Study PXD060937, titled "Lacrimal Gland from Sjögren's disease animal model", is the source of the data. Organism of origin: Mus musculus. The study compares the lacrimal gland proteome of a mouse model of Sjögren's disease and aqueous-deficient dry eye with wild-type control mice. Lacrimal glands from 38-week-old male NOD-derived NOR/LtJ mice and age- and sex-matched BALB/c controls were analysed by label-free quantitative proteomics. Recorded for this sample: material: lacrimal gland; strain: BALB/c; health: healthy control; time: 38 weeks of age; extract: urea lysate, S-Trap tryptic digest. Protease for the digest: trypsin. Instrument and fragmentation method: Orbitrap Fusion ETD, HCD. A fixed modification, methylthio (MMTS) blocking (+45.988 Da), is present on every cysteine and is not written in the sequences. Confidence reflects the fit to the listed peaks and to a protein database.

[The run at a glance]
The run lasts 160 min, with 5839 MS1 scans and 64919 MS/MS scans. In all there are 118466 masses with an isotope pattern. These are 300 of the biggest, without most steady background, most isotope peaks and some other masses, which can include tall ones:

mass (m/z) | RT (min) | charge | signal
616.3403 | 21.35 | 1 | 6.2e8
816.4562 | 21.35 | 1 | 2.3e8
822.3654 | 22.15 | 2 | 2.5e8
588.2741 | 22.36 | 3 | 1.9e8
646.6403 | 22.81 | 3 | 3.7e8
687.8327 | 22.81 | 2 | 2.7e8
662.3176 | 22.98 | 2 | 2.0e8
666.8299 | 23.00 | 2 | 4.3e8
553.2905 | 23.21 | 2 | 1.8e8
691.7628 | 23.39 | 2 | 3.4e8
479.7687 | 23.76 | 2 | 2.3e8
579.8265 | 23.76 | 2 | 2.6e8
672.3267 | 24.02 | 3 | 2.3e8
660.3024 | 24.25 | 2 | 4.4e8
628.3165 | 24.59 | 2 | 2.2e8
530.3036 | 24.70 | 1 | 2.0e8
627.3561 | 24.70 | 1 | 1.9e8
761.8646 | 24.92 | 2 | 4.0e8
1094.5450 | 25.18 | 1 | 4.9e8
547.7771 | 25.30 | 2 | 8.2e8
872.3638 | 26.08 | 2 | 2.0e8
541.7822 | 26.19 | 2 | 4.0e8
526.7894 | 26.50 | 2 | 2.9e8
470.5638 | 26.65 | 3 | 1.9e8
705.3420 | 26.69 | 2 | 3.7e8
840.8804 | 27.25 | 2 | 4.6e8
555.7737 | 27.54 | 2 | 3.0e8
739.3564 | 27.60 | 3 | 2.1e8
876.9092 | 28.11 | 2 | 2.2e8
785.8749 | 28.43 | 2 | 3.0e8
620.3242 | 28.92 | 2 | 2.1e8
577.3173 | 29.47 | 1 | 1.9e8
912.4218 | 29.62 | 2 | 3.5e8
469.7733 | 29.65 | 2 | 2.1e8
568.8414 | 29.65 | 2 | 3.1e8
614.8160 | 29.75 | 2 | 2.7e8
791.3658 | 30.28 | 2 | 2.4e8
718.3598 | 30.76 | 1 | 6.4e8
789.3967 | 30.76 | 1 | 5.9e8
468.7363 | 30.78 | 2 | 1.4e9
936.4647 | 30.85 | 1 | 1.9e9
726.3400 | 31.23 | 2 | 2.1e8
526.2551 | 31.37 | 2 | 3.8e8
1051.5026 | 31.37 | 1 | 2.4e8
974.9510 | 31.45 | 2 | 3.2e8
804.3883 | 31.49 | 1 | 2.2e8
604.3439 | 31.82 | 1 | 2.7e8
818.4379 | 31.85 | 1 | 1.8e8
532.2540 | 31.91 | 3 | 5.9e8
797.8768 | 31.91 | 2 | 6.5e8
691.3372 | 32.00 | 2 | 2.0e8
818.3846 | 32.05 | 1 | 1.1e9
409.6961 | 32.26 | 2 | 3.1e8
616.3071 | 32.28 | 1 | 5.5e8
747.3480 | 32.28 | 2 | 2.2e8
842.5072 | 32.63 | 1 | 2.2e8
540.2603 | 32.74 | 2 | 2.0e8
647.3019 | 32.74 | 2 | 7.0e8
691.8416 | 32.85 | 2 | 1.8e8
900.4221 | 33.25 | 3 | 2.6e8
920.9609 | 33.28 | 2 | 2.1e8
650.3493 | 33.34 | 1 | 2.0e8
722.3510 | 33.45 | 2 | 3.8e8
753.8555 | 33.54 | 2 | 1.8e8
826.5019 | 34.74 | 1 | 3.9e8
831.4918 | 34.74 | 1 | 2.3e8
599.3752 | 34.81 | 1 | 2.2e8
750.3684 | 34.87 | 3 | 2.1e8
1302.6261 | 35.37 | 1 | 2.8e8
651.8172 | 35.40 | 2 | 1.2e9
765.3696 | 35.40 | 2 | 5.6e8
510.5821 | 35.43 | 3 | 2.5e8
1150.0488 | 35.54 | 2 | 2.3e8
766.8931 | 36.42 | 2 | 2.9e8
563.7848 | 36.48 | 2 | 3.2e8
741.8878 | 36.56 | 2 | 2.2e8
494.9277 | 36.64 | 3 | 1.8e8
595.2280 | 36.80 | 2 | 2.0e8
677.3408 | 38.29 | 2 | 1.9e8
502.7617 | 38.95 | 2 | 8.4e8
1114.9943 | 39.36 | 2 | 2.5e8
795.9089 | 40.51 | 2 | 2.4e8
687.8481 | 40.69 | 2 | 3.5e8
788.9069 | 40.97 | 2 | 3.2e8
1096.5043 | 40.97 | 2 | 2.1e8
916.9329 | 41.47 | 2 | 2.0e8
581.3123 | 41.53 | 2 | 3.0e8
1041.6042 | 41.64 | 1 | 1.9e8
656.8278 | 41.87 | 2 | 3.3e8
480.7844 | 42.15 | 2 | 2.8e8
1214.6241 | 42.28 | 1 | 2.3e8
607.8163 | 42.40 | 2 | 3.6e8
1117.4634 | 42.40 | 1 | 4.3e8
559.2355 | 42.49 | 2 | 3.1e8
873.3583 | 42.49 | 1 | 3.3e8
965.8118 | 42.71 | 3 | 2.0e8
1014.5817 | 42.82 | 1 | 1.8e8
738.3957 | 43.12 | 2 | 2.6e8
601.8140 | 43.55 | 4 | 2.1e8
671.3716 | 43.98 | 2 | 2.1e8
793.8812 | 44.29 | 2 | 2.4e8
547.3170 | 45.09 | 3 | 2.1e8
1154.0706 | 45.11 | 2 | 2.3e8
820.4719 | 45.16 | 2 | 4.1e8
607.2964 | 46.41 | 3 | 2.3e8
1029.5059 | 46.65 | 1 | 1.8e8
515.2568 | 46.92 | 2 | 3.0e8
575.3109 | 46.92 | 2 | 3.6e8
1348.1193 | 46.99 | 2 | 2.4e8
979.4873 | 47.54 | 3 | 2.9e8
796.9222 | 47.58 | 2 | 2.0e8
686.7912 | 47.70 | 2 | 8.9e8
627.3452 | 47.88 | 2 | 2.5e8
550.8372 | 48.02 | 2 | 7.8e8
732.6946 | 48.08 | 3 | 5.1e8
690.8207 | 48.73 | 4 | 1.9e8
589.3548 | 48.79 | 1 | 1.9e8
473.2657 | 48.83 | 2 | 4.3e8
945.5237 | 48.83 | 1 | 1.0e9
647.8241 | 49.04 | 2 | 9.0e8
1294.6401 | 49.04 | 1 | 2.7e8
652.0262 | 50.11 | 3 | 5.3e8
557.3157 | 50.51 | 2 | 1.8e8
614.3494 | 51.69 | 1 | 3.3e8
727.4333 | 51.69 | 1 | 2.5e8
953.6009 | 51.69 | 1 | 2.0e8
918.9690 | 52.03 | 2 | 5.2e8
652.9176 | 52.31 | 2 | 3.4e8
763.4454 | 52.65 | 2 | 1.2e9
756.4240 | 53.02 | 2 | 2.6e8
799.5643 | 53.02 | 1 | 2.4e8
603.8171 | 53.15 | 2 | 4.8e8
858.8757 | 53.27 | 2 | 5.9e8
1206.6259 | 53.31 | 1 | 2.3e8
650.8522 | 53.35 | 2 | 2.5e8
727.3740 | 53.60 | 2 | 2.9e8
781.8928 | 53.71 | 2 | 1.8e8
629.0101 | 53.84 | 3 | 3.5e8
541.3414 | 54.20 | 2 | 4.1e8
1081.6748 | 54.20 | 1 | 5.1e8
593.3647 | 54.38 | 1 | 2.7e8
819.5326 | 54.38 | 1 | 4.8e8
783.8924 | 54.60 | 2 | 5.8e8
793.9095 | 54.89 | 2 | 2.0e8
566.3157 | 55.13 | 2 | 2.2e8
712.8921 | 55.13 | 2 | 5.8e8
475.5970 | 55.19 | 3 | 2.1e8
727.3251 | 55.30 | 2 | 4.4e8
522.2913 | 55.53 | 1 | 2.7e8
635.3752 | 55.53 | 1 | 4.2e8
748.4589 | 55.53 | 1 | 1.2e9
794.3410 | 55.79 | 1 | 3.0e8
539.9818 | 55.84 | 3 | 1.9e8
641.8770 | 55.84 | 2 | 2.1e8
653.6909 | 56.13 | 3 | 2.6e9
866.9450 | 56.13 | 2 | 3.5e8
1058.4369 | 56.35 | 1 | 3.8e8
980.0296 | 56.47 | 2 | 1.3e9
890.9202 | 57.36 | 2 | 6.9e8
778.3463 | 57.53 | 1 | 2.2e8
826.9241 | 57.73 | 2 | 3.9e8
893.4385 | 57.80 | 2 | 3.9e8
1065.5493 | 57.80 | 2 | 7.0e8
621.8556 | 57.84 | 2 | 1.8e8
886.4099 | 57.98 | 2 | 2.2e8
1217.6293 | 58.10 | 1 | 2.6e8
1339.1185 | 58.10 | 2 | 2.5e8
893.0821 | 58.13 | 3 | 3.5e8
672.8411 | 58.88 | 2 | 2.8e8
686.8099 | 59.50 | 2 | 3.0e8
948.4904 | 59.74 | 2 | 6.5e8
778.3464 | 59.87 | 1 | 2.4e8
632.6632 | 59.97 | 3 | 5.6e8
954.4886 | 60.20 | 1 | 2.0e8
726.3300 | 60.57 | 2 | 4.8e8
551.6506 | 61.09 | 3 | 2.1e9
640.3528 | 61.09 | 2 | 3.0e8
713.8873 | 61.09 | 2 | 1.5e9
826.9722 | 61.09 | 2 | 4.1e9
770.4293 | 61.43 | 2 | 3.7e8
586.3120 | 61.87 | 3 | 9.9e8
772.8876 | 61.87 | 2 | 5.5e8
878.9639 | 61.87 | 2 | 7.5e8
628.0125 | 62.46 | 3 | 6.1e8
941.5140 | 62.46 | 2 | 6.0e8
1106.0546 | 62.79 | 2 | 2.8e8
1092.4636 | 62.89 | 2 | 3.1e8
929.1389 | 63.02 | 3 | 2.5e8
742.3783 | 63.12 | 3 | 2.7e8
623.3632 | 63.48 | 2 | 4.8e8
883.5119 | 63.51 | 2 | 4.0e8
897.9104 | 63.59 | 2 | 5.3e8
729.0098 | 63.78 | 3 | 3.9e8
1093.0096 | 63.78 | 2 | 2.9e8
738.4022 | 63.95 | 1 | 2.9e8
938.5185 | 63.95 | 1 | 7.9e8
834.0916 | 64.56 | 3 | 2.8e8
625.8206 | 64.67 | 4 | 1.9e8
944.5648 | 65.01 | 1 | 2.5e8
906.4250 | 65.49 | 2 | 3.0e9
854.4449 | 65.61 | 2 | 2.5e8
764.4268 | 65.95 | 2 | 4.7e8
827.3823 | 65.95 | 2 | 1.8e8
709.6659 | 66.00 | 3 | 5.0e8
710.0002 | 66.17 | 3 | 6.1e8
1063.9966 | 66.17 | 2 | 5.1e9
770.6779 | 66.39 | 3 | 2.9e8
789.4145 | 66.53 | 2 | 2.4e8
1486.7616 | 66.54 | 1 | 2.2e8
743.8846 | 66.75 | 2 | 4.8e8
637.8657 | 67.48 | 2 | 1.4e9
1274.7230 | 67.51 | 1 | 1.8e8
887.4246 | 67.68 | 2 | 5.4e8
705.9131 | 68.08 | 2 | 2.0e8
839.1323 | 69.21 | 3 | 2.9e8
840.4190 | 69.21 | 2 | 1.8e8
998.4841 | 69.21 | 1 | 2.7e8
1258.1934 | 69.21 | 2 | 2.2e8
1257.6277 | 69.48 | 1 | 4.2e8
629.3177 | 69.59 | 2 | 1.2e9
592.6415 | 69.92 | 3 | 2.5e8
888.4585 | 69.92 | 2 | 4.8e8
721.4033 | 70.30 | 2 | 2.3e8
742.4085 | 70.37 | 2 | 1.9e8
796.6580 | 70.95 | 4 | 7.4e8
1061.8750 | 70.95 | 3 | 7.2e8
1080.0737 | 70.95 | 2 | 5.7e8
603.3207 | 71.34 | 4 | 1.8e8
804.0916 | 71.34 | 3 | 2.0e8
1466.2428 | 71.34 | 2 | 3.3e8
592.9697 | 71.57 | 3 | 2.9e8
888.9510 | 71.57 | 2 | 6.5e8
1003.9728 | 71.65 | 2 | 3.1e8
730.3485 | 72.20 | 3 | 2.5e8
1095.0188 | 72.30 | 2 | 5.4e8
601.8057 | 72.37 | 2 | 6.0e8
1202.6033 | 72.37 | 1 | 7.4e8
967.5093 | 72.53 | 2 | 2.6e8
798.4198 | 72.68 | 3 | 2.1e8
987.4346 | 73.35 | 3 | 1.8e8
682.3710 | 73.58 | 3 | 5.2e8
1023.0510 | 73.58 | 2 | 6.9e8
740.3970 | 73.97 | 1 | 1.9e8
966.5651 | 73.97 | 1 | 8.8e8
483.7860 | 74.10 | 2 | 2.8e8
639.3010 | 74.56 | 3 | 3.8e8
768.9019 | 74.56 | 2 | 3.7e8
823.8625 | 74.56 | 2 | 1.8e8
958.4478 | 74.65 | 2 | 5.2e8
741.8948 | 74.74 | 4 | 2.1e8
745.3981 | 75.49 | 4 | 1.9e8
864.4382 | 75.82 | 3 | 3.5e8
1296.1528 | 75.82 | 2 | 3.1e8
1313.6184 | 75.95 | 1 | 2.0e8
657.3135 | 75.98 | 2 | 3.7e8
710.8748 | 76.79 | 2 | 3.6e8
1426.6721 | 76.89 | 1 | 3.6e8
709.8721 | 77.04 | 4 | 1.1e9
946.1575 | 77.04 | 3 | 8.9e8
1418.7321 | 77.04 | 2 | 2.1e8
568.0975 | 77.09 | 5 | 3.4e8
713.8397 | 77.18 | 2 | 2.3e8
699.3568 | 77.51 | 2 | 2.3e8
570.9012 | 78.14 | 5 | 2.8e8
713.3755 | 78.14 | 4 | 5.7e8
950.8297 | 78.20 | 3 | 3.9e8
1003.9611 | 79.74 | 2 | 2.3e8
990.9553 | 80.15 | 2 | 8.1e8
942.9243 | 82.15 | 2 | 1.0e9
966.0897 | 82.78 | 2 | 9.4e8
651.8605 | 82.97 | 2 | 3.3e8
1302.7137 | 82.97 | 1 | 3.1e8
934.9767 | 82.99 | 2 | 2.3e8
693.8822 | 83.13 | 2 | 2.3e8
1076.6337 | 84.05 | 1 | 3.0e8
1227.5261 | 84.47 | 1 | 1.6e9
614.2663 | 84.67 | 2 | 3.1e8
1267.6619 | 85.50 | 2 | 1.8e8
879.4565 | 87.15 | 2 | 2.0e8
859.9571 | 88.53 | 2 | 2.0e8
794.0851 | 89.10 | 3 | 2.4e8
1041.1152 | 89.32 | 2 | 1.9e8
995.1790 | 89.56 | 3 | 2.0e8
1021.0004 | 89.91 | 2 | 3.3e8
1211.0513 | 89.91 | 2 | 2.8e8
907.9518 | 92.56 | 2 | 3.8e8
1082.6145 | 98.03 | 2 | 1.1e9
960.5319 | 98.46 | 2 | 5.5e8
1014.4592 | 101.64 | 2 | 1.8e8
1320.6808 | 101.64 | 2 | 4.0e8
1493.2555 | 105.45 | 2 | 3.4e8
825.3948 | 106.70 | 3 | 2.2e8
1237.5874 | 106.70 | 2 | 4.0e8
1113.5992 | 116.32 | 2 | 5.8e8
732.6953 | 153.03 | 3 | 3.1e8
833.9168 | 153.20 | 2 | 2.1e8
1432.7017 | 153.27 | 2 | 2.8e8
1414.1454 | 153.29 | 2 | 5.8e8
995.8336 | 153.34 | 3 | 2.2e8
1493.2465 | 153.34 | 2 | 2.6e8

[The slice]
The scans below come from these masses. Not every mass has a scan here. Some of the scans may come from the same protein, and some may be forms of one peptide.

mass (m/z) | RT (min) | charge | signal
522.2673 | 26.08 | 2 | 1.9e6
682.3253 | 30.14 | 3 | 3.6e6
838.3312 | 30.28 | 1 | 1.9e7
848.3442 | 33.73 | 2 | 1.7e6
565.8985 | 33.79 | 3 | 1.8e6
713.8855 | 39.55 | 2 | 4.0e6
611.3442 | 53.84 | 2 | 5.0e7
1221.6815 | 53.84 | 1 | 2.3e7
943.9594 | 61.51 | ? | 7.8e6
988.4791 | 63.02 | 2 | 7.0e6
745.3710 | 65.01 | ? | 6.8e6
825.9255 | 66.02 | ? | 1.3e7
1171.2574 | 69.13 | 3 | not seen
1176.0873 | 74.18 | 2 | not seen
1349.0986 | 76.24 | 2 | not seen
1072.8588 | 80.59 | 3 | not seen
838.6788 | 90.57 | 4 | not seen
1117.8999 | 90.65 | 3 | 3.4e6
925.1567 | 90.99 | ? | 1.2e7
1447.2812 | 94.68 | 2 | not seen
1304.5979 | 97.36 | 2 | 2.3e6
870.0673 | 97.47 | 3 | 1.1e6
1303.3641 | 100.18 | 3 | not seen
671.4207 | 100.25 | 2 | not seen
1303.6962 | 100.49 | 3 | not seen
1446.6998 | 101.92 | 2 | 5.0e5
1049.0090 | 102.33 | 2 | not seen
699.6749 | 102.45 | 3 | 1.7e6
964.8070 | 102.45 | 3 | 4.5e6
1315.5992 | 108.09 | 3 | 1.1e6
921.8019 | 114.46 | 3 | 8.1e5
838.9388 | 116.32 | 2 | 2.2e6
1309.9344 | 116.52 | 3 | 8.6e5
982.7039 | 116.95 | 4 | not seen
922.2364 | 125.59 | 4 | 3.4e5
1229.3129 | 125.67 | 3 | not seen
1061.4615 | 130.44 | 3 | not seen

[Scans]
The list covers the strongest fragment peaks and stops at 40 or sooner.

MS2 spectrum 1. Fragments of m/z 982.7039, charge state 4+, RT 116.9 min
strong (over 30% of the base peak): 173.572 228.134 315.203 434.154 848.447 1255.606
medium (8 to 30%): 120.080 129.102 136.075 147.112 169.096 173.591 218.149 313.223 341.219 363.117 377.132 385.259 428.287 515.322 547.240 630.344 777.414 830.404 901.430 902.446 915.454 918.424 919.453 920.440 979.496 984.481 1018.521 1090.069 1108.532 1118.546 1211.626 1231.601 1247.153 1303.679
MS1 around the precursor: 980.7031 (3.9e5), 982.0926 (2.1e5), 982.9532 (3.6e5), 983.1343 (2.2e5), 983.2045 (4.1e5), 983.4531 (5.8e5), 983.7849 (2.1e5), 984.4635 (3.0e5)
Candidate: INCVAPGTIYSQTAVDNYGEMGQTLFEMAFDSIPAK
Reliability: 90%
Also possible: n/a
What each peak is: 147.11 y1, 218.15 y2, 315.20 y3, 428.29 y4, 515.32 y5, 630.34 y6, 777.41 y7, 848.45 y8, 979.50 y9, 1108.53 y10, 1255.61 y11, 228.13 b2, 377.13 b3, 547.24 b5, 915.45 b9, 129.10 y1-H2O, 169.10 int(AP), 363.12 int(NCV), 434.15 int(NCVA), 120.08 Imm-F, 136.08 Imm-Y

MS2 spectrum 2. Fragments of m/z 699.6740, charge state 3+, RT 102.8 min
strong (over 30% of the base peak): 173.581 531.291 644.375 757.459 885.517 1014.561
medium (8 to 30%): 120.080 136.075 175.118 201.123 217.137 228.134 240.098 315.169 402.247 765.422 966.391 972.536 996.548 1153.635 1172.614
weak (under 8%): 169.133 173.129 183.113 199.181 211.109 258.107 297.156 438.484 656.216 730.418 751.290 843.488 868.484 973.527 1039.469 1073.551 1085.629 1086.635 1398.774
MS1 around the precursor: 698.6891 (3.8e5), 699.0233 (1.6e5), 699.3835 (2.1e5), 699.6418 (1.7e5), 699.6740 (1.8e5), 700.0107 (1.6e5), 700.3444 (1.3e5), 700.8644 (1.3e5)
Candidate: INSCFSANTVEQIIENLR
Reliability: 99%
Also possible: n/a
What each peak is: 175.12 y1, 402.25 y3, 531.29 y4, 644.38 y5, 757.46 y6, 885.52 y7, 1014.56 y8, 228.13 b2, 315.17 b3, 868.48 y7-NH3, 996.55 y8-H2O, 211.11 b2-NH3, 297.16 b3-H2O, 751.29 b7-H2O, 966.39 b9-H2O, 173.13 int(TV-CO), 183.11 int(TV-H2O), 201.12 int(TV), 240.10 int(EQ-H2O), 258.11 int(EQ), 120.08 Imm-F

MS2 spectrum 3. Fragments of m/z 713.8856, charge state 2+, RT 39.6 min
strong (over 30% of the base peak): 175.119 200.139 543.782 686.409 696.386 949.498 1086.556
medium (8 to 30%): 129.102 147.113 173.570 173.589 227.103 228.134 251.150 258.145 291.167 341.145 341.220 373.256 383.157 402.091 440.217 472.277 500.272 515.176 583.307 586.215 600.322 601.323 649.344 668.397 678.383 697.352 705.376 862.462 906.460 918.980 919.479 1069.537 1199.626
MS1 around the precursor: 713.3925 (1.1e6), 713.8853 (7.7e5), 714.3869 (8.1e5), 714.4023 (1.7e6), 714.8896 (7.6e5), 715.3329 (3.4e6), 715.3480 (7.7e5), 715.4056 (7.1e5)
Candidate: NLLHSLQSSGVGSK
Reliability: 99%
Also possible: n/a
What each peak is: 147.11 y1, 291.17 y3, 862.46 y9, 949.50 y10, 1086.56 y11, 543.78 y11²⁺, 1199.63 y12, 600.32 y12²⁺, 228.13 b2, 341.22 b3, 678.38 b6, 129.10 y1-H2O, 1069.54 y11-NH3, 200.14 a2, 705.38 prec-NH3²⁺

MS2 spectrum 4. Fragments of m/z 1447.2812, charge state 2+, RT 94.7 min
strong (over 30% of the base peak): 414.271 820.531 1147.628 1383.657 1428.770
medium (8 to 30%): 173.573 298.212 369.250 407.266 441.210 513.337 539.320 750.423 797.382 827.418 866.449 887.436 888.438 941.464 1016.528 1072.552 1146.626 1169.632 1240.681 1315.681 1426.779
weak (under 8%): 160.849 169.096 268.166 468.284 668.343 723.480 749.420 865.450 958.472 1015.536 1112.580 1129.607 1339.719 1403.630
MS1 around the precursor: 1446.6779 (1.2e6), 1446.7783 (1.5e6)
Candidate: LIAALSTPSQQVQESVASCLPPLVPAVK at M+1
Reliability: 85%
Also possible: n/a
What each peak is: 414.27 y4, 513.34 y5, 723.48 y7, 820.53 y8, 1169.63 y11, 1240.68 y12, 1426.78 y14, 298.21 b3, 369.25 b4, 268.17 int(VPA), 407.27 int(PPLV), 441.21 int(PSQQ)

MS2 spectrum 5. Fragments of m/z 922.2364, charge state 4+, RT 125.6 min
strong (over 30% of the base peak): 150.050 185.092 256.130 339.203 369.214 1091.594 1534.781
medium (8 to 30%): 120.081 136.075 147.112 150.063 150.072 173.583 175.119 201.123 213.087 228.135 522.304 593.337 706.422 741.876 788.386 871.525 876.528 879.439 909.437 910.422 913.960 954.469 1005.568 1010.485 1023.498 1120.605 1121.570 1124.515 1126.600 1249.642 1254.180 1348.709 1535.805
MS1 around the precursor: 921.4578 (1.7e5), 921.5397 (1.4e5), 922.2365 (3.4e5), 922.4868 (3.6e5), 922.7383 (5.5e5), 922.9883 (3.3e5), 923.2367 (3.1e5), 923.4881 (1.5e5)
Candidate: (ac)-AAALPLQPSTTASATTTATAVALGEVEDEGLLASLFR
Reliability: 90%
Also possible: n/a
What each peak is: 175.12 y1, 522.30 y4, 593.34 y5, 706.42 y6, 876.53 y8, 1005.57 y9, 1120.61 y10, 1249.64 y11, 1348.71 y12, 1534.78 y14, 185.09 b2, 256.13 b3, 369.21 b4, 228.14 a3, 201.12 int(SL), 339.20 int(PLQ), 120.08 Imm-F

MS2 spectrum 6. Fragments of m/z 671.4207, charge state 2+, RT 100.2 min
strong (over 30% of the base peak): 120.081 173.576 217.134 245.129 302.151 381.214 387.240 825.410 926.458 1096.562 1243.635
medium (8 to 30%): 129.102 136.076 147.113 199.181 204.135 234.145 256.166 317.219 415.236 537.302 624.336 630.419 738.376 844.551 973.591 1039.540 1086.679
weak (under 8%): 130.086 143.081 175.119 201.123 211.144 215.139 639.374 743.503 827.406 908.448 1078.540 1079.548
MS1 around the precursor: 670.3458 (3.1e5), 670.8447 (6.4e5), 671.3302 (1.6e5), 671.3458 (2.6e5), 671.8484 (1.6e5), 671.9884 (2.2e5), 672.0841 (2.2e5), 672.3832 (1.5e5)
Candidate: AALLETLSLLLGK
Reliability: 99%
Also possible: n/a
What each peak is: 147.11 y1, 204.14 y2, 317.22 y3, 630.42 y6, 743.50 y7, 844.55 y8, 973.59 y9, 1086.68 y10, 143.08 b2, 256.17 b3, 129.10 y1-H2O, 130.09 y1-NH3

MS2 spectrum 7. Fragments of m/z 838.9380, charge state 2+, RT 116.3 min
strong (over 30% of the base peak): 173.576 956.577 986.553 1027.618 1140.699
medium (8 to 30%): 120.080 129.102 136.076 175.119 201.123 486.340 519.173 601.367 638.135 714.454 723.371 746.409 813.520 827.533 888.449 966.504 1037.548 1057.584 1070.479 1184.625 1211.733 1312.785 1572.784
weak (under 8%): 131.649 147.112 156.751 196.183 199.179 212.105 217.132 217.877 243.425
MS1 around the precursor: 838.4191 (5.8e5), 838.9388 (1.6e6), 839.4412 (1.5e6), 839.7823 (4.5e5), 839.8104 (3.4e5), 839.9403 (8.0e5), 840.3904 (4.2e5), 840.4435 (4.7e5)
Candidate: SCQTALAEILDVLVR
Reliability: 99%
Also possible: n/a
What each peak is: 175.12 y1, 486.34 y4, 601.37 y5, 714.45 y6, 827.53 y7, 956.58 y8, 1027.62 y9, 1140.70 y10, 1211.73 y11, 1312.79 y12, 519.17 b5-H2O

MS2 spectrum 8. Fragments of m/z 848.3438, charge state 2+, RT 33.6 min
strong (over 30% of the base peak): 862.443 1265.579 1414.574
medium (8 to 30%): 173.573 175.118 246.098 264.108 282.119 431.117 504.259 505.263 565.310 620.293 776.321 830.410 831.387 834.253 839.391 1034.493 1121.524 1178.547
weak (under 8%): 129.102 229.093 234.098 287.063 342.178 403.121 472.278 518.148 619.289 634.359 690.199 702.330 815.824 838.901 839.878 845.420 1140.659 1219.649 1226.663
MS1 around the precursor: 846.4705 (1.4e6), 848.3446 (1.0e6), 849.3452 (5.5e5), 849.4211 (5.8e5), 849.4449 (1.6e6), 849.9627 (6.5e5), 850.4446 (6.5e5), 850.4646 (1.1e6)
Candidate: GSHCSGSGDPAEYNLR
Reliability: 99%
Also possible: n/a
What each peak is: 175.12 y1, 565.31 y4, 862.44 y7, 1034.49 y9, 1121.52 y10, 1178.55 y11, 1265.58 y12, 1414.57 y13, 776.32 y14²⁺, 282.12 b3, 431.12 b4, 518.15 b5, 834.25 b9, 845.42 y7-NH3, 264.11 b3-H2O, 403.12 a4, 287.06 int(HC)

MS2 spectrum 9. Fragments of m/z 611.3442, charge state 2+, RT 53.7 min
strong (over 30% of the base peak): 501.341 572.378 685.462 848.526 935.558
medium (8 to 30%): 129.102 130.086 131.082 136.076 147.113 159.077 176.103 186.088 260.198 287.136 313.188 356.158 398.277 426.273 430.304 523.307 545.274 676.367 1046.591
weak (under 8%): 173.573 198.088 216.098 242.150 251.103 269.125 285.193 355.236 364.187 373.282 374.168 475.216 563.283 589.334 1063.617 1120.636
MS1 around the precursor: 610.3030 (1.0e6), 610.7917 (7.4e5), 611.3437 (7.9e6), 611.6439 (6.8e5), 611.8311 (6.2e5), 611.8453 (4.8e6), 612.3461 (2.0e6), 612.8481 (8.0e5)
Candidate: TGQSYLAAGLLK
Reliability: 99%
Also possible: n/a
What each peak is: 147.11 y1, 260.20 y2, 373.28 y3, 430.30 y4, 501.34 y5, 572.38 y6, 685.46 y7, 848.53 y8, 935.56 y9, 1063.62 y10, 1120.64 y11, 159.08 b2, 287.14 b3, 374.17 b4, 129.10 y1-H2O, 130.09 y1-NH3, 1046.59 y10-NH3, 523.31 y10-H2O²⁺, 269.13 b3-H2O, 356.16 b4-H2O, 131.08 a2, 186.09 int(GQ), 198.09 int(QS-H2O), 216.10 int(QS), 242.15 int(AGL), 251.10 int(SY), 313.19 int(LAAG), 355.24 int(AGLL), 364.19 int(SYL), 136.08 Imm-Y

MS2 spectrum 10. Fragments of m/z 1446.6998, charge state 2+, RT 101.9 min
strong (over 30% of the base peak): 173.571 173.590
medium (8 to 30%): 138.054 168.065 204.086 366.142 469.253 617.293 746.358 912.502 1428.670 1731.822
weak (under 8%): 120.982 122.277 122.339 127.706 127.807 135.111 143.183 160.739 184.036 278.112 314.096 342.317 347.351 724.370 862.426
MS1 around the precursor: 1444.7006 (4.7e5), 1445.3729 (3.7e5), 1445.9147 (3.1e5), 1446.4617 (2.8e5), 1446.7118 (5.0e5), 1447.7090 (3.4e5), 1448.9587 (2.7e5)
Candidate: SPPYTAFLGNLPYDVTEDSIKDFFR
Reliability: 60%
Also possible: n/a
What each peak is: 469.25 y3, 912.50 y7, 1731.82 y14, 617.29 b6, 746.36 b7-H2O

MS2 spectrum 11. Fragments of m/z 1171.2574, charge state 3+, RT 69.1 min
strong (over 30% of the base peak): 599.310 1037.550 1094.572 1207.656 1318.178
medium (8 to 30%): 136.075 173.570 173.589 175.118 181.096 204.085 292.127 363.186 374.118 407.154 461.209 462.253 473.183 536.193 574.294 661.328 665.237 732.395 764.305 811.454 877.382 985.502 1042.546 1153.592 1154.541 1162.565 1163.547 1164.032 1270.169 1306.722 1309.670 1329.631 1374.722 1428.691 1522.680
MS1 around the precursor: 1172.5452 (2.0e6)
Candidate: YQDEEVLPPEHISPQVTNEVLGPELVHVSEK
Reliability: 90%
Also possible: n/a
What each peak is: 363.19 y3, 462.25 y4, 599.31 y5, 811.45 y7, 1037.55 y9, 1094.57 y10, 1207.66 y11, 1306.72 y12, 1318.18 y24²⁺, 1374.72 y25²⁺, 292.13 b2, 407.15 b3, 536.19 b4, 665.24 b5, 764.31 b6, 877.38 b7, 1309.67 y24-NH3²⁺, 374.12 int(DEE), 461.21 int(PPEH), 473.18 int(DEEV), 574.29 int(PPEHI), 661.33 int(PPEHIS), 136.08 Imm-Y

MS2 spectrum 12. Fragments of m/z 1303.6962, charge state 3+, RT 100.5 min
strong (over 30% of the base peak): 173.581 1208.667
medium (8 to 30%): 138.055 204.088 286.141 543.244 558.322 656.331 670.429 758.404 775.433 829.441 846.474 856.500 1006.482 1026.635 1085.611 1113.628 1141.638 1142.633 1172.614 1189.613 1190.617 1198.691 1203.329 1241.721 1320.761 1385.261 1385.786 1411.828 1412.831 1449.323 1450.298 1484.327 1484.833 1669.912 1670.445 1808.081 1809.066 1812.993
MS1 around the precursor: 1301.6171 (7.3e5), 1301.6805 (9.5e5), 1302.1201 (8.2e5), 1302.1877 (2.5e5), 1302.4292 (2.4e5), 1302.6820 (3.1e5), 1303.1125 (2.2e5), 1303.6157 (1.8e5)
Candidate: GDIPSTEQLAQEMLIISHHPSLVAVQSGLWPALLTR at M+1
Reliability: 50%
Also possible: n/a
What each peak is: 670.43 y6, 856.50 y7, 1113.63 y10, 1241.72 y11, 1411.83 y13, 1141.64 y21²⁺, 1484.33 y27²⁺, 286.14 b3, 1190.62 b22-H2O²⁺, 543.24 int(PSTEQ), 656.33 int(PSTEQL), 1412.83 y13 isotope, 1484.83 y27²⁺ isotope

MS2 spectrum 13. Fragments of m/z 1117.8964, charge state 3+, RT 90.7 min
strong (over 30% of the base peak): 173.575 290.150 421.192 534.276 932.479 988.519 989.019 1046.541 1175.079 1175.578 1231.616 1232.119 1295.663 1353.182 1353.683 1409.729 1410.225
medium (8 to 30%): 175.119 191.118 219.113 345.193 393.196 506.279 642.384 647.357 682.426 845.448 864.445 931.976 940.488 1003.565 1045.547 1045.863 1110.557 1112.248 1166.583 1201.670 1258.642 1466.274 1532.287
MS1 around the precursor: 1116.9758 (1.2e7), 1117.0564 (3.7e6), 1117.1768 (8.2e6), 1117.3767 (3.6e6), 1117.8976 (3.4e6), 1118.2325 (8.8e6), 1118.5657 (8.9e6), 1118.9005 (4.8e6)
Candidate: AFAMIIDKLEEDISSSMTNSTAASRPPVTLR
Reliability: 90%
Also possible: n/a
What each peak is: 175.12 y1, 682.43 y6, 931.98 y18²⁺, 988.52 y19²⁺, 1110.56 y21²⁺, 1175.08 y22²⁺, 1231.62 y23²⁺, 1295.66 y24²⁺, 1353.18 y25²⁺, 1409.73 y26²⁺, 1466.27 y27²⁺, 219.11 b2, 290.15 b3, 421.19 b4, 534.28 b5, 647.36 b6, 1003.57 b9, 191.12 a2, 393.20 a4, 506.28 a5, 1112.25 prec-NH3³⁺, 932.48 y18²⁺ isotope, 989.02 y19²⁺ isotope, 1175.58 y22²⁺ isotope, 1232.12 y23²⁺ isotope, 1353.68 y25²⁺ isotope, 1410.23 y26²⁺ isotope

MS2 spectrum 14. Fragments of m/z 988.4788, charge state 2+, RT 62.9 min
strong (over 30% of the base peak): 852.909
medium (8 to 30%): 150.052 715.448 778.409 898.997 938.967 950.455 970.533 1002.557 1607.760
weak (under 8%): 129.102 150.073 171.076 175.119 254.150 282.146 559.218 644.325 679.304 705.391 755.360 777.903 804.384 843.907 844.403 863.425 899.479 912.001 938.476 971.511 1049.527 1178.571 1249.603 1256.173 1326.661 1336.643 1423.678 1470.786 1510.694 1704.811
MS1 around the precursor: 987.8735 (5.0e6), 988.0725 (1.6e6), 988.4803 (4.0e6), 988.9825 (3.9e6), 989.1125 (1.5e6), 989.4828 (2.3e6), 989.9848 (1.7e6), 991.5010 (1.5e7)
Candidate: ASLPPSSSAEVSAIQCNIR
Reliability: 99%
Also possible: n/a
What each peak is: 175.12 y1, 679.30 y5, 863.43 y7, 950.46 y8, 1049.53 y9, 1178.57 y10, 1249.60 y11, 1336.64 y12, 1423.68 y13, 1510.69 y14, 1607.76 y15, 804.38 y15²⁺, 1704.81 y16, 852.91 y16²⁺, 843.91 y16-H2O²⁺, 844.40 y16-NH3²⁺, 254.15 b3-H2O, 282.15 int(PPS)

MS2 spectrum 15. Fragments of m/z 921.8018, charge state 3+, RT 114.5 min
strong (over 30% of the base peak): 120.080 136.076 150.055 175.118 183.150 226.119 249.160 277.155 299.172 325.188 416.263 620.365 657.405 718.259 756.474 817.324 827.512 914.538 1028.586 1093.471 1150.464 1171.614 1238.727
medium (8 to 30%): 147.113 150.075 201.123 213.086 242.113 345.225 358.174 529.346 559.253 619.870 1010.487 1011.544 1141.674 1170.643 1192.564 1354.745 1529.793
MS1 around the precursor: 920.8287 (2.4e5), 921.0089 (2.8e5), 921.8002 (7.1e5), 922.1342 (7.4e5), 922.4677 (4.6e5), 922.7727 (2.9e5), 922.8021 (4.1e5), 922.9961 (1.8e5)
Candidate: IYVPQVCEDVFADPLNSAVQLAGLR
Reliability: 99%
Also possible: n/a
What each peak is: 175.12 y1, 345.23 y3, 416.26 y4, 529.35 y5, 657.41 y6, 756.47 y7, 827.51 y8, 914.54 y9, 1028.59 y10, 1141.67 y11, 1238.73 y12, 619.87 y12²⁺, 277.16 b2, 1093.47 b9, 249.16 a2, 213.09 int(DP), 226.12 int(PQ), 299.17 int(AVQ), 325.19 int(VPQ), 718.26 int(PQVCED), 120.08 Imm-F, 136.08 Imm-Y

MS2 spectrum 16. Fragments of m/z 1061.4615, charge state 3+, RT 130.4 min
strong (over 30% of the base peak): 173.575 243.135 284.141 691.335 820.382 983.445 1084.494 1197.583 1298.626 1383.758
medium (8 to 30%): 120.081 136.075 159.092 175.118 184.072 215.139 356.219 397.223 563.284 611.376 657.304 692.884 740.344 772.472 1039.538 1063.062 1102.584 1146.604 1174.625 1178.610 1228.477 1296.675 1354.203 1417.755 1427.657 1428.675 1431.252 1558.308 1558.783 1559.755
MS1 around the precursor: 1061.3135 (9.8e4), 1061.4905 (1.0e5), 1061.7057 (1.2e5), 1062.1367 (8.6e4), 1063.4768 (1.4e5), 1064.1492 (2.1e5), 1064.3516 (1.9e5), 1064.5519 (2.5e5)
Candidate: GMGESCFEDLLPWLMETLTYEQSSVDR
Reliability: 90%
Also possible: n/a
What each peak is: 175.12 y1, 563.28 y5, 691.34 y6, 820.38 y7, 983.45 y8, 1084.49 y9, 1197.58 y10, 1298.63 y11, 1427.66 y12, 1228.48 b11, 215.14 int(TL), 284.14 int(PW), 397.22 int(LPW), 657.30 int(PWLME), 120.08 Imm-F, 136.08 Imm-Y, 159.09 Imm-W

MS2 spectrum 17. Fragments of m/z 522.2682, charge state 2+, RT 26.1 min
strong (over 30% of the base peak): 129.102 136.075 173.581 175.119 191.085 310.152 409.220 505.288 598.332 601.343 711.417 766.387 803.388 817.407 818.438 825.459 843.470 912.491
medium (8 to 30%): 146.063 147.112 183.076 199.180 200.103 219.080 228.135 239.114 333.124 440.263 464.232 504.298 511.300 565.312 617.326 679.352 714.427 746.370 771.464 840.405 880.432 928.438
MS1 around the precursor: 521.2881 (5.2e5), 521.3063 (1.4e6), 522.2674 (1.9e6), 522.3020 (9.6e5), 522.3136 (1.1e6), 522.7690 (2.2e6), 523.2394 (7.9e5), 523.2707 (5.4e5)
Candidate: MSNLSAHGVK
Reliability: 99%
Also possible: n/a
What each peak is: 147.11 y1, 440.26 y4, 511.30 y5, 598.33 y6, 711.42 y7, 825.46 y8, 912.49 y9, 219.08 b2, 333.12 b3, 129.10 y1-H2O, 191.09 a2, 409.22 int(LSAH)

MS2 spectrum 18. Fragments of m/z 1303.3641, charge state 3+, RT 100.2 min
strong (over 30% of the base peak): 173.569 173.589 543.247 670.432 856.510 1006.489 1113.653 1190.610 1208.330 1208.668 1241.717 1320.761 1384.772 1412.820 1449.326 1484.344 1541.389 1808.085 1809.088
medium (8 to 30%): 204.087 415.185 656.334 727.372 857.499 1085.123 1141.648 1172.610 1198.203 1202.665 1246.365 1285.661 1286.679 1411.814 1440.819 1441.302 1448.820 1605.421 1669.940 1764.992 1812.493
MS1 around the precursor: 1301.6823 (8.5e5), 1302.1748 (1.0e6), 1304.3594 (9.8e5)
Candidate: GDIPSTEQLAQEMLIISHHPSLVAVQSGLWPALLTR
Reliability: 90%
Also possible: n/a
What each peak is: 670.43 y6, 856.51 y7, 1113.65 y10, 1241.72 y11, 1411.81 y13, 1808.09 y17, 1085.12 y20²⁺, 1141.65 y21²⁺, 1198.20 y22²⁺, 1384.77 y25²⁺, 1448.82 y26²⁺, 1484.34 y27²⁺, 1208.33 y33³⁺, 1190.61 b22-H2O²⁺, 415.19 int(PSTE), 543.25 int(PSTEQ), 656.33 int(PSTEQL), 1208.67 y33³⁺ isotope, 1412.82 y13 isotope, 1449.33 y26²⁺ isotope, 1809.09 y17 isotope

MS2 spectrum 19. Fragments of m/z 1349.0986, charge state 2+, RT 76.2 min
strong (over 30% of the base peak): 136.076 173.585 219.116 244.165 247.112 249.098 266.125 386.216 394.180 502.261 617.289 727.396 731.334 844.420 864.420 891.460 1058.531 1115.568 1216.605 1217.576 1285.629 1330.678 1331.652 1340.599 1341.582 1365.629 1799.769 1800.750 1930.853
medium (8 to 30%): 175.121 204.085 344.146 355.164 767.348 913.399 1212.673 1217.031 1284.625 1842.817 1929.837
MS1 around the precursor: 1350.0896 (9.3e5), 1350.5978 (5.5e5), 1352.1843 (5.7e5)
Candidate: no peptide assigned

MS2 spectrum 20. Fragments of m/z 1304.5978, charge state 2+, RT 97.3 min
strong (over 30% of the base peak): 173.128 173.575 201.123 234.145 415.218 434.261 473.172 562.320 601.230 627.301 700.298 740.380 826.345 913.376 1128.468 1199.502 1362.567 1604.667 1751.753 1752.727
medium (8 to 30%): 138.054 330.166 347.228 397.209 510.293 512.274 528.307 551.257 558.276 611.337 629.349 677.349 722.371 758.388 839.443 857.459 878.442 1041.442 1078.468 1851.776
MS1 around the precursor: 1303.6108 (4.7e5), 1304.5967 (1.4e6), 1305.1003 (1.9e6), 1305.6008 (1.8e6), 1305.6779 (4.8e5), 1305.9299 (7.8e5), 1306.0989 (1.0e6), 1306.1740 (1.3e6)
Candidate: SIVDITEVFNQYASQSCDGASLSK
Reliability: 99%
Also possible: n/a
What each peak is: 234.15 y2, 347.23 y3, 434.26 y4, 562.32 y6, 677.35 y7, 826.35 y8, 913.38 y9, 1041.44 y10, 1128.47 y11, 1199.50 y12, 1362.57 y13, 1604.67 y15, 1751.75 y16, 201.12 b2, 415.22 b4, 528.31 b5, 629.35 b6, 758.39 b7, 857.46 b8, 397.21 b4-H2O, 510.29 b5-H2O, 611.34 b6-H2O, 740.38 b7-H2O, 839.44 b8-H2O, 173.13 a2, 330.17 int(DIT)

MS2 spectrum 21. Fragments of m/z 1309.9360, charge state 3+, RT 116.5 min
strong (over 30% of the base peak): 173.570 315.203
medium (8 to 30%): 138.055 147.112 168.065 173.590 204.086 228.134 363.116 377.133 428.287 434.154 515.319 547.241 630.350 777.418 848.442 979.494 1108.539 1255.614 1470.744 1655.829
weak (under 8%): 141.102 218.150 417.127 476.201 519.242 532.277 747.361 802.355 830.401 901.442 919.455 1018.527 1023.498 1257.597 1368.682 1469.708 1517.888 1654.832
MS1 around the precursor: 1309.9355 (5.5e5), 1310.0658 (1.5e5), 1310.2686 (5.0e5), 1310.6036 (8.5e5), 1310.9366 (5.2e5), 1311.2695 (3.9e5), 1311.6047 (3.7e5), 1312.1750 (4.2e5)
Same neutral mass as scan 1, in a different charge state and at about the same time. The peaks in common include that scan's y4, y5, y6, y7, y8, y9, y10 and y11.
Candidate: INCVAPGTIYSQTAVDNYGEMGQTLFEMAFDSIPAK
Reliability: 99%
Also possible: n/a
What each peak is: 147.11 y1, 218.15 y2, 315.20 y3, 428.29 y4, 515.32 y5, 630.35 y6, 777.42 y7, 848.44 y8, 979.49 y9, 1108.54 y10, 1255.61 y11, 1368.68 y12, 1469.71 y13, 1654.83 y15, 228.13 b2, 377.13 b3, 476.20 b4, 547.24 b5, 802.36 b8, 519.24 a5, 363.12 int(NCV), 434.15 int(NCVA), 532.28 int(PGTIY), 1655.83 y15 isotope

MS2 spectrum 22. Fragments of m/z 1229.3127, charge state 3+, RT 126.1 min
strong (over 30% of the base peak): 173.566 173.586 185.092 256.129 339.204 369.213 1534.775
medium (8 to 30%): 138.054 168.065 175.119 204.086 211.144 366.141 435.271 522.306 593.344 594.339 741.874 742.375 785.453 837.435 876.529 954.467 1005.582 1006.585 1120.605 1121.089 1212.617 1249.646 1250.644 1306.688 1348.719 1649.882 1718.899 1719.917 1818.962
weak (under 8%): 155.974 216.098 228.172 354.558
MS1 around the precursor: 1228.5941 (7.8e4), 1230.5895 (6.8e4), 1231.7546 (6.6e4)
The same neutral mass as scan 5, in a different charge state. Shared peaks include that scan's y4, y5, y8, y9, y10, y11, y12 and y14.
Candidate: (ac)-AAALPLQPSTTASATTTATAVALGEVEDEGLLASLFR
Reliability: 90%
Also possible: n/a
What each peak is: 175.12 y1, 435.27 y3, 522.31 y4, 593.34 y5, 876.53 y8, 1005.58 y9, 1120.61 y10, 1249.65 y11, 1348.72 y12, 1534.78 y14, 1718.90 y16, 185.09 b2, 256.13 b3, 369.21 b4, 211.14 int(LP), 339.20 int(PLQ), 1250.64 y11 isotope, 1719.92 y16 isotope

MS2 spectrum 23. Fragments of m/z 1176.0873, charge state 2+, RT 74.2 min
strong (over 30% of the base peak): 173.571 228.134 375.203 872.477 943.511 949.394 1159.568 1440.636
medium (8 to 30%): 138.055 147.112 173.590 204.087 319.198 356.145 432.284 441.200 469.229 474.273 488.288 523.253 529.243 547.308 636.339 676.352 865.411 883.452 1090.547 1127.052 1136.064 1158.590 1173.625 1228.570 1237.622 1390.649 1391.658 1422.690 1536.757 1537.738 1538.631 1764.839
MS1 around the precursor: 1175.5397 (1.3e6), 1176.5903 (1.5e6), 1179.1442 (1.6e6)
Candidate: INFLVNNGGGQFM(ox)APVEDITAK
Reliability: 99%
Also possible: n/a
What each peak is: 147.11 y1, 319.20 y3, 432.28 y4, 547.31 y5, 676.35 y6, 943.51 y9, 1090.55 y10, 1237.62 y11, 1422.69 y13, 1536.76 y15, 1764.84 y17, 228.13 b2, 375.20 b3, 488.29 b4, 872.48 b8, 1390.65 b13-H2O, 1391.66 b13-NH3, 441.20 int(PVED), 474.27 int(NFLV)

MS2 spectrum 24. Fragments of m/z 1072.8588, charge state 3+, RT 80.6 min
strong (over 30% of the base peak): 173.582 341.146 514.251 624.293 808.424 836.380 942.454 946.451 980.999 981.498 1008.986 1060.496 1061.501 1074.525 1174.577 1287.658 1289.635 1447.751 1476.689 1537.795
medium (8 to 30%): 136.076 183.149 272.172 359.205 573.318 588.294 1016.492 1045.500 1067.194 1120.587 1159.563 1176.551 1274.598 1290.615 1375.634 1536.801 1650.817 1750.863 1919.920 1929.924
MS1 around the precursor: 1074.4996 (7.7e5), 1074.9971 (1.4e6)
Candidate: MQHLNPDPQLIPDQITTDVNPECLVSPR
Reliability: 90%
Also possible: n/a
What each peak is: 272.17 y2, 359.21 y3, 946.45 y8, 1060.50 y9, 1159.56 y10, 1274.60 y11, 1375.63 y12, 1476.69 y13, 1929.92 y17, 624.29 b5, 836.38 b7, 1061.50 b9, 1174.58 b10, 1287.66 b11, 1067.19 prec-NH3³⁺, 341.15 int(DPQ)

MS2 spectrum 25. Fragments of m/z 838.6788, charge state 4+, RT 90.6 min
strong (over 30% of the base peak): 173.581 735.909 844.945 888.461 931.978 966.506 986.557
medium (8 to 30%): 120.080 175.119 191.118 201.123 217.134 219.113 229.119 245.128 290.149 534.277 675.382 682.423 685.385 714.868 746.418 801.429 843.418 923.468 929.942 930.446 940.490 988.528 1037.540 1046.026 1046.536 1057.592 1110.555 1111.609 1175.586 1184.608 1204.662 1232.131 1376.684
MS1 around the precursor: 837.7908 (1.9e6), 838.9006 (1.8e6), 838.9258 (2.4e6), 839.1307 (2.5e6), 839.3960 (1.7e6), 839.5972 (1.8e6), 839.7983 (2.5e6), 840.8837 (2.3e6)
The same neutral mass as scan 13, in a different charge state and at about the same time. The peaks in common include scan 13's b2, b3, b5, y1, y6, y18²⁺, y19²⁺ and y21²⁺.
Candidate: AFAMIIDKLEEDISSSMTNSTAASRPPVTLR
Reliability: 90%
Also possible: n/a
What each peak is: 175.12 y1, 682.42 y6, 685.39 y13²⁺, 735.91 y14²⁺, 801.43 y15²⁺, 844.95 y16²⁺, 888.46 y17²⁺, 931.98 y18²⁺, 988.53 y19²⁺, 1046.03 y20²⁺, 1110.56 y21²⁺, 219.11 b2, 290.15 b3, 534.28 b5, 1376.68 b12, 923.47 y18-NH3²⁺, 191.12 a2, 201.12 int(IS), 229.12 int(ID), 120.08 Imm-F, 1046.54 y20²⁺ isotope

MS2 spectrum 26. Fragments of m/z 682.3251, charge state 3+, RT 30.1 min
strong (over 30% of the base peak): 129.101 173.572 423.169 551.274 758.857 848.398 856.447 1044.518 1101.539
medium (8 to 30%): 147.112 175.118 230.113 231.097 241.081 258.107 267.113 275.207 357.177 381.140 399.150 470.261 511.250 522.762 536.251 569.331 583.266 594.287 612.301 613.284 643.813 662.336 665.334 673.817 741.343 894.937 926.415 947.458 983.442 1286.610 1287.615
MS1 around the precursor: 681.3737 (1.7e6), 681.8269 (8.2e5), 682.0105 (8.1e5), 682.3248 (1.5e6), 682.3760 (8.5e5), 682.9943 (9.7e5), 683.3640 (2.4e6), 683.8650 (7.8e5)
Candidate: QETGITEGQGPVGEEEEKK
Reliability: 99%
Also possible: n/a
What each peak is: 147.11 y1, 275.21 y2, 662.34 y5, 848.40 y7, 947.46 y8, 1044.52 y9, 522.76 y9²⁺, 1101.54 y10, 551.27 y10²⁺, 1286.61 y12, 643.81 y12²⁺, 758.86 y14²⁺, 258.11 b2, 129.10 y1-H2O, 241.08 b2-NH3, 399.15 b4-NH3, 511.25 b5-H2O, 612.30 b6-H2O, 613.28 b6-NH3, 741.34 b7-H2O, 926.42 b9-H2O, 983.44 b10-H2O, 230.11 a2, 231.10 int(ET), 1287.62 y12 isotope

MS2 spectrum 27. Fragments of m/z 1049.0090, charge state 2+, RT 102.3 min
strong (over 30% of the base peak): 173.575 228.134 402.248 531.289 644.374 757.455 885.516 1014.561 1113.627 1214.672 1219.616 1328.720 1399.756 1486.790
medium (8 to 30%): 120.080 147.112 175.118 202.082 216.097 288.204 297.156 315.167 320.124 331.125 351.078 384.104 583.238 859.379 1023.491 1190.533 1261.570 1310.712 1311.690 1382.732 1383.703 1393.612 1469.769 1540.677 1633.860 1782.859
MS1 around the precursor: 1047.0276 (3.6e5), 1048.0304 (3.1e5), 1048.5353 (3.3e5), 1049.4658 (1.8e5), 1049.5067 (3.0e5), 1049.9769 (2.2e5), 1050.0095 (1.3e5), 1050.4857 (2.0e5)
The same neutral mass as scan 2, at another charge. Recurring here: scan 2's b3, y1, y3, y4, y5, y6, y7 and y8.
Candidate: INSCFSANTVEQIIENLR
Reliability: 99%
Also possible: n/a
What each peak is: 175.12 y1, 288.20 y2, 402.25 y3, 531.29 y4, 644.37 y5, 757.46 y6, 885.52 y7, 1014.56 y8, 1113.63 y9, 1214.67 y10, 1328.72 y11, 1399.76 y12, 1486.79 y13, 1633.86 y14, 1782.86 y15, 228.13 b2, 315.17 b3, 1310.71 y11-H2O, 1311.69 y11-NH3, 1382.73 y12-NH3, 1469.77 y13-NH3, 297.16 b3-H2O, 202.08 int(NS), 216.10 int(NT), 351.08 int(NSC), 384.10 int(SCF), 120.08 Imm-F

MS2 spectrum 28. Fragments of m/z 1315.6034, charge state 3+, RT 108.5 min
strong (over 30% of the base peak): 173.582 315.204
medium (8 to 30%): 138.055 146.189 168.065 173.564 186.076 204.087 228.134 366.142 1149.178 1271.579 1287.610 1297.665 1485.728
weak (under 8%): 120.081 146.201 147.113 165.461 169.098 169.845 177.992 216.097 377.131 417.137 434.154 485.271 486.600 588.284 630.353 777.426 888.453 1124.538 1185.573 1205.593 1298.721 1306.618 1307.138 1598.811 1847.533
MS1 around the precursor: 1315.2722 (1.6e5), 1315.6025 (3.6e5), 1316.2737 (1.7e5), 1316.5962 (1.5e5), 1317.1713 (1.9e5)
Candidate: INCVAPGTIYSQTAVDNYGEMGQTLFEM(ox)AFDSIPAK at M+1
Reliability: 85%
Also possible: n/a
What each peak is: 147.11 y1, 315.20 y3, 630.35 y6, 777.43 y7, 1124.54 y10, 1271.58 y11, 1485.73 y13, 228.13 b2, 377.13 b3, 434.15 int(NCVA), 120.08 Imm-F

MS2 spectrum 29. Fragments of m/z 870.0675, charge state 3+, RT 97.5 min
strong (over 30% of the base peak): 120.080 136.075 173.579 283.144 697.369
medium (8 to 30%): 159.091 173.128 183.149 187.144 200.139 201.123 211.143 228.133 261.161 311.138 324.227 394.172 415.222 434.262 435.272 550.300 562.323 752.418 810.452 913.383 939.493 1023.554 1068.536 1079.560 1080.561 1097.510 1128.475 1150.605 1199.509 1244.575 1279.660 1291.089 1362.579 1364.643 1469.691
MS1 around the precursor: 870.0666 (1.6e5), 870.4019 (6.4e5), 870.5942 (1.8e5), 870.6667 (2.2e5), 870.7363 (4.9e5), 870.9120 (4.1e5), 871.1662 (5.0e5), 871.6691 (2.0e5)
The same neutral mass as scan 20, in a different charge state and at about the same time. Recurring here: scan 20's b2, b4, y4, y6, y9, y11, y12 and y13.
Candidate: SIVDITEVFNQYASQSCDGASLSK
Reliability: 90%
Also possible: n/a
What each peak is: 434.26 y4, 562.32 y6, 913.38 y9, 1128.48 y11, 1199.51 y12, 1362.58 y13, 1097.51 y20²⁺, 201.12 b2, 415.22 b4, 173.13 a2, 120.08 Imm-F, 136.08 Imm-Y

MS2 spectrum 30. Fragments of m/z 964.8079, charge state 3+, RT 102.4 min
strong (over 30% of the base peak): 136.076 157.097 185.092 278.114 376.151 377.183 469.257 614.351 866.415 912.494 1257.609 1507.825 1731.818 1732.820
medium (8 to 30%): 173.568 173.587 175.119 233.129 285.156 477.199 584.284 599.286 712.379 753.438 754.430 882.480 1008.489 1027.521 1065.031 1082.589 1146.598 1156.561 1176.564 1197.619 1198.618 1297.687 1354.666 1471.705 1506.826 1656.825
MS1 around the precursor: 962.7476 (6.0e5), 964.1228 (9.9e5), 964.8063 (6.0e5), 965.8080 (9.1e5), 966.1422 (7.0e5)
Candidate: SPPYTAFLGNLPYDVTEDSIKDFFR
Reliability: 99%
Also possible: n/a
What each peak is: 175.12 y1, 469.26 y3, 584.28 y4, 712.38 y5, 912.49 y7, 1027.52 y8, 1156.56 y9, 1257.61 y10, 1471.71 y12, 1731.82 y14, 866.42 y14²⁺, 1008.49 y17²⁺, 1065.03 y18²⁺, 1354.67 y23²⁺, 185.09 b2, 599.29 b6-H2O, 157.10 a2, 285.16 int(LGN), 376.15 int(PYD), 136.08 Imm-Y, 1732.82 y14 isotope
Probably mixed in: YNVYPTYDFACPIVDSIEGVTHALR, 3+, precursor 963.79. Ions: 278.11 b2, 377.18 b3, 753.44 y7, 882.48 y8, 1082.59 y10, 1197.62 y11, 1506.83 y14

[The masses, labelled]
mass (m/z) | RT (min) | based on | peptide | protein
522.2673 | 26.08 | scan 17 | MSNLSAHGVK | Gcn1
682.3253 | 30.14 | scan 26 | QETGITEGQGPVGEEEEKK | Denr
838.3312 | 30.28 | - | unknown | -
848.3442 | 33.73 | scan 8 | GSHCSGSGDPAEYNLR | Lmna
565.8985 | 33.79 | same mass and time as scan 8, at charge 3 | GSHCSGSGDPAEYNLR | Lmna
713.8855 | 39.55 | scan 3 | NLLHSLQSSGVGSK | Gcn1
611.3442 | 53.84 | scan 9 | TGQSYLAAGLLK | Pecr
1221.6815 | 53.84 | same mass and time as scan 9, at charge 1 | TGQSYLAAGLLK | Pecr
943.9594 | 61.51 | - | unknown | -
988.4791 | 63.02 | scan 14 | ASLPPSSSAEVSAIQCNIR | Pecr
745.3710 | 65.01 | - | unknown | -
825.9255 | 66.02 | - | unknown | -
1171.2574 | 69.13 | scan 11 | YQDEEVLPPEHISPQVTNEVLGPELVHVSEK | Dlg1
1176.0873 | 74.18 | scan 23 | INFLVNNGGGQFM(ox)APVEDITAK | Pecr
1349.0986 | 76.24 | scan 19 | unknown | -
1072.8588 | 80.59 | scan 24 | MQHLNPDPQLIPDQITTDVNPECLVSPR | Fermt2
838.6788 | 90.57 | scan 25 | AFAMIIDKLEEDISSSMTNSTAASRPPVTLR | Pcbp2
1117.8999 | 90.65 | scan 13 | AFAMIIDKLEEDISSSMTNSTAASRPPVTLR | Pcbp2
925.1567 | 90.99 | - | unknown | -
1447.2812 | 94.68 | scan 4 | LIAALSTPSQQVQESVASCLPPLVPAVK at M+1 | Gcn1
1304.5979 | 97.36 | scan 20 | SIVDITEVFNQYASQSCDGASLSK | Tchh
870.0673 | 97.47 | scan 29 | SIVDITEVFNQYASQSCDGASLSK | Tchh
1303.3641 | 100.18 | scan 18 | GDIPSTEQLAQEMLIISHHPSLVAVQSGLWPALLTR | Gcn1
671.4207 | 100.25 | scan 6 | AALLETLSLLLGK | Gcn1
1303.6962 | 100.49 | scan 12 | GDIPSTEQLAQEMLIISHHPSLVAVQSGLWPALLTR at M+1 (uncertain) | Gcn1, if the peptide is right
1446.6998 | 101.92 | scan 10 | SPPYTAFLGNLPYDVTEDSIKDFFR (uncertain) | Eif4b, if the peptide is right
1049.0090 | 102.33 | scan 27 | INSCFSANTVEQIIENLR | Hibch
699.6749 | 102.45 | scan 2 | INSCFSANTVEQIIENLR | Hibch
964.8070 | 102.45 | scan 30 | SPPYTAFLGNLPYDVTEDSIKDFFR | Eif4b
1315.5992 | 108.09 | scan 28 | INCVAPGTIYSQTAVDNYGEMGQTLFEM(ox)AFDSIPAK at M+1 | Pecr
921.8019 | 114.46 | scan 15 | IYVPQVCEDVFADPLNSAVQLAGLR | Armc10
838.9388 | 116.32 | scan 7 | SCQTALAEILDVLVR | Iars2
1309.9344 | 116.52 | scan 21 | INCVAPGTIYSQTAVDNYGEMGQTLFEMAFDSIPAK | Pecr
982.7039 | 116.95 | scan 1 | INCVAPGTIYSQTAVDNYGEMGQTLFEMAFDSIPAK | Pecr
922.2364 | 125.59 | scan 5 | (ac)-AAALPLQPSTTASATTTATAVALGEVEDEGLLASLFR | Cog8
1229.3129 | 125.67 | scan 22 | (ac)-AAALPLQPSTTASATTTATAVALGEVEDEGLLASLFR | Cog8
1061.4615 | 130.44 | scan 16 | GMGESCFEDLLPWLMETLTYEQSSVDR | Gcn1

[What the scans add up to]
- Scans 1, 9, 14, 21, 23 and 28: 4 peptides of Peroxisomal trans-2-enoyl-CoA reductase (Pecr, Q99MZ7). These scans cover residues 6-17, 64-82, 101-122 and 196-231 of its 303 residues.
- Scans 3, 4, 6, 16, 17 and 18: 6 peptides of Stalled ribosome sensor GCN1 (Gcn1, E9PVA8). These scans cover residues 88-101, 658-693, 1344-1371, 1487-1496, 1687-1713 and 2324-2336 of its 2671 residues. Scan 12 may belong here too.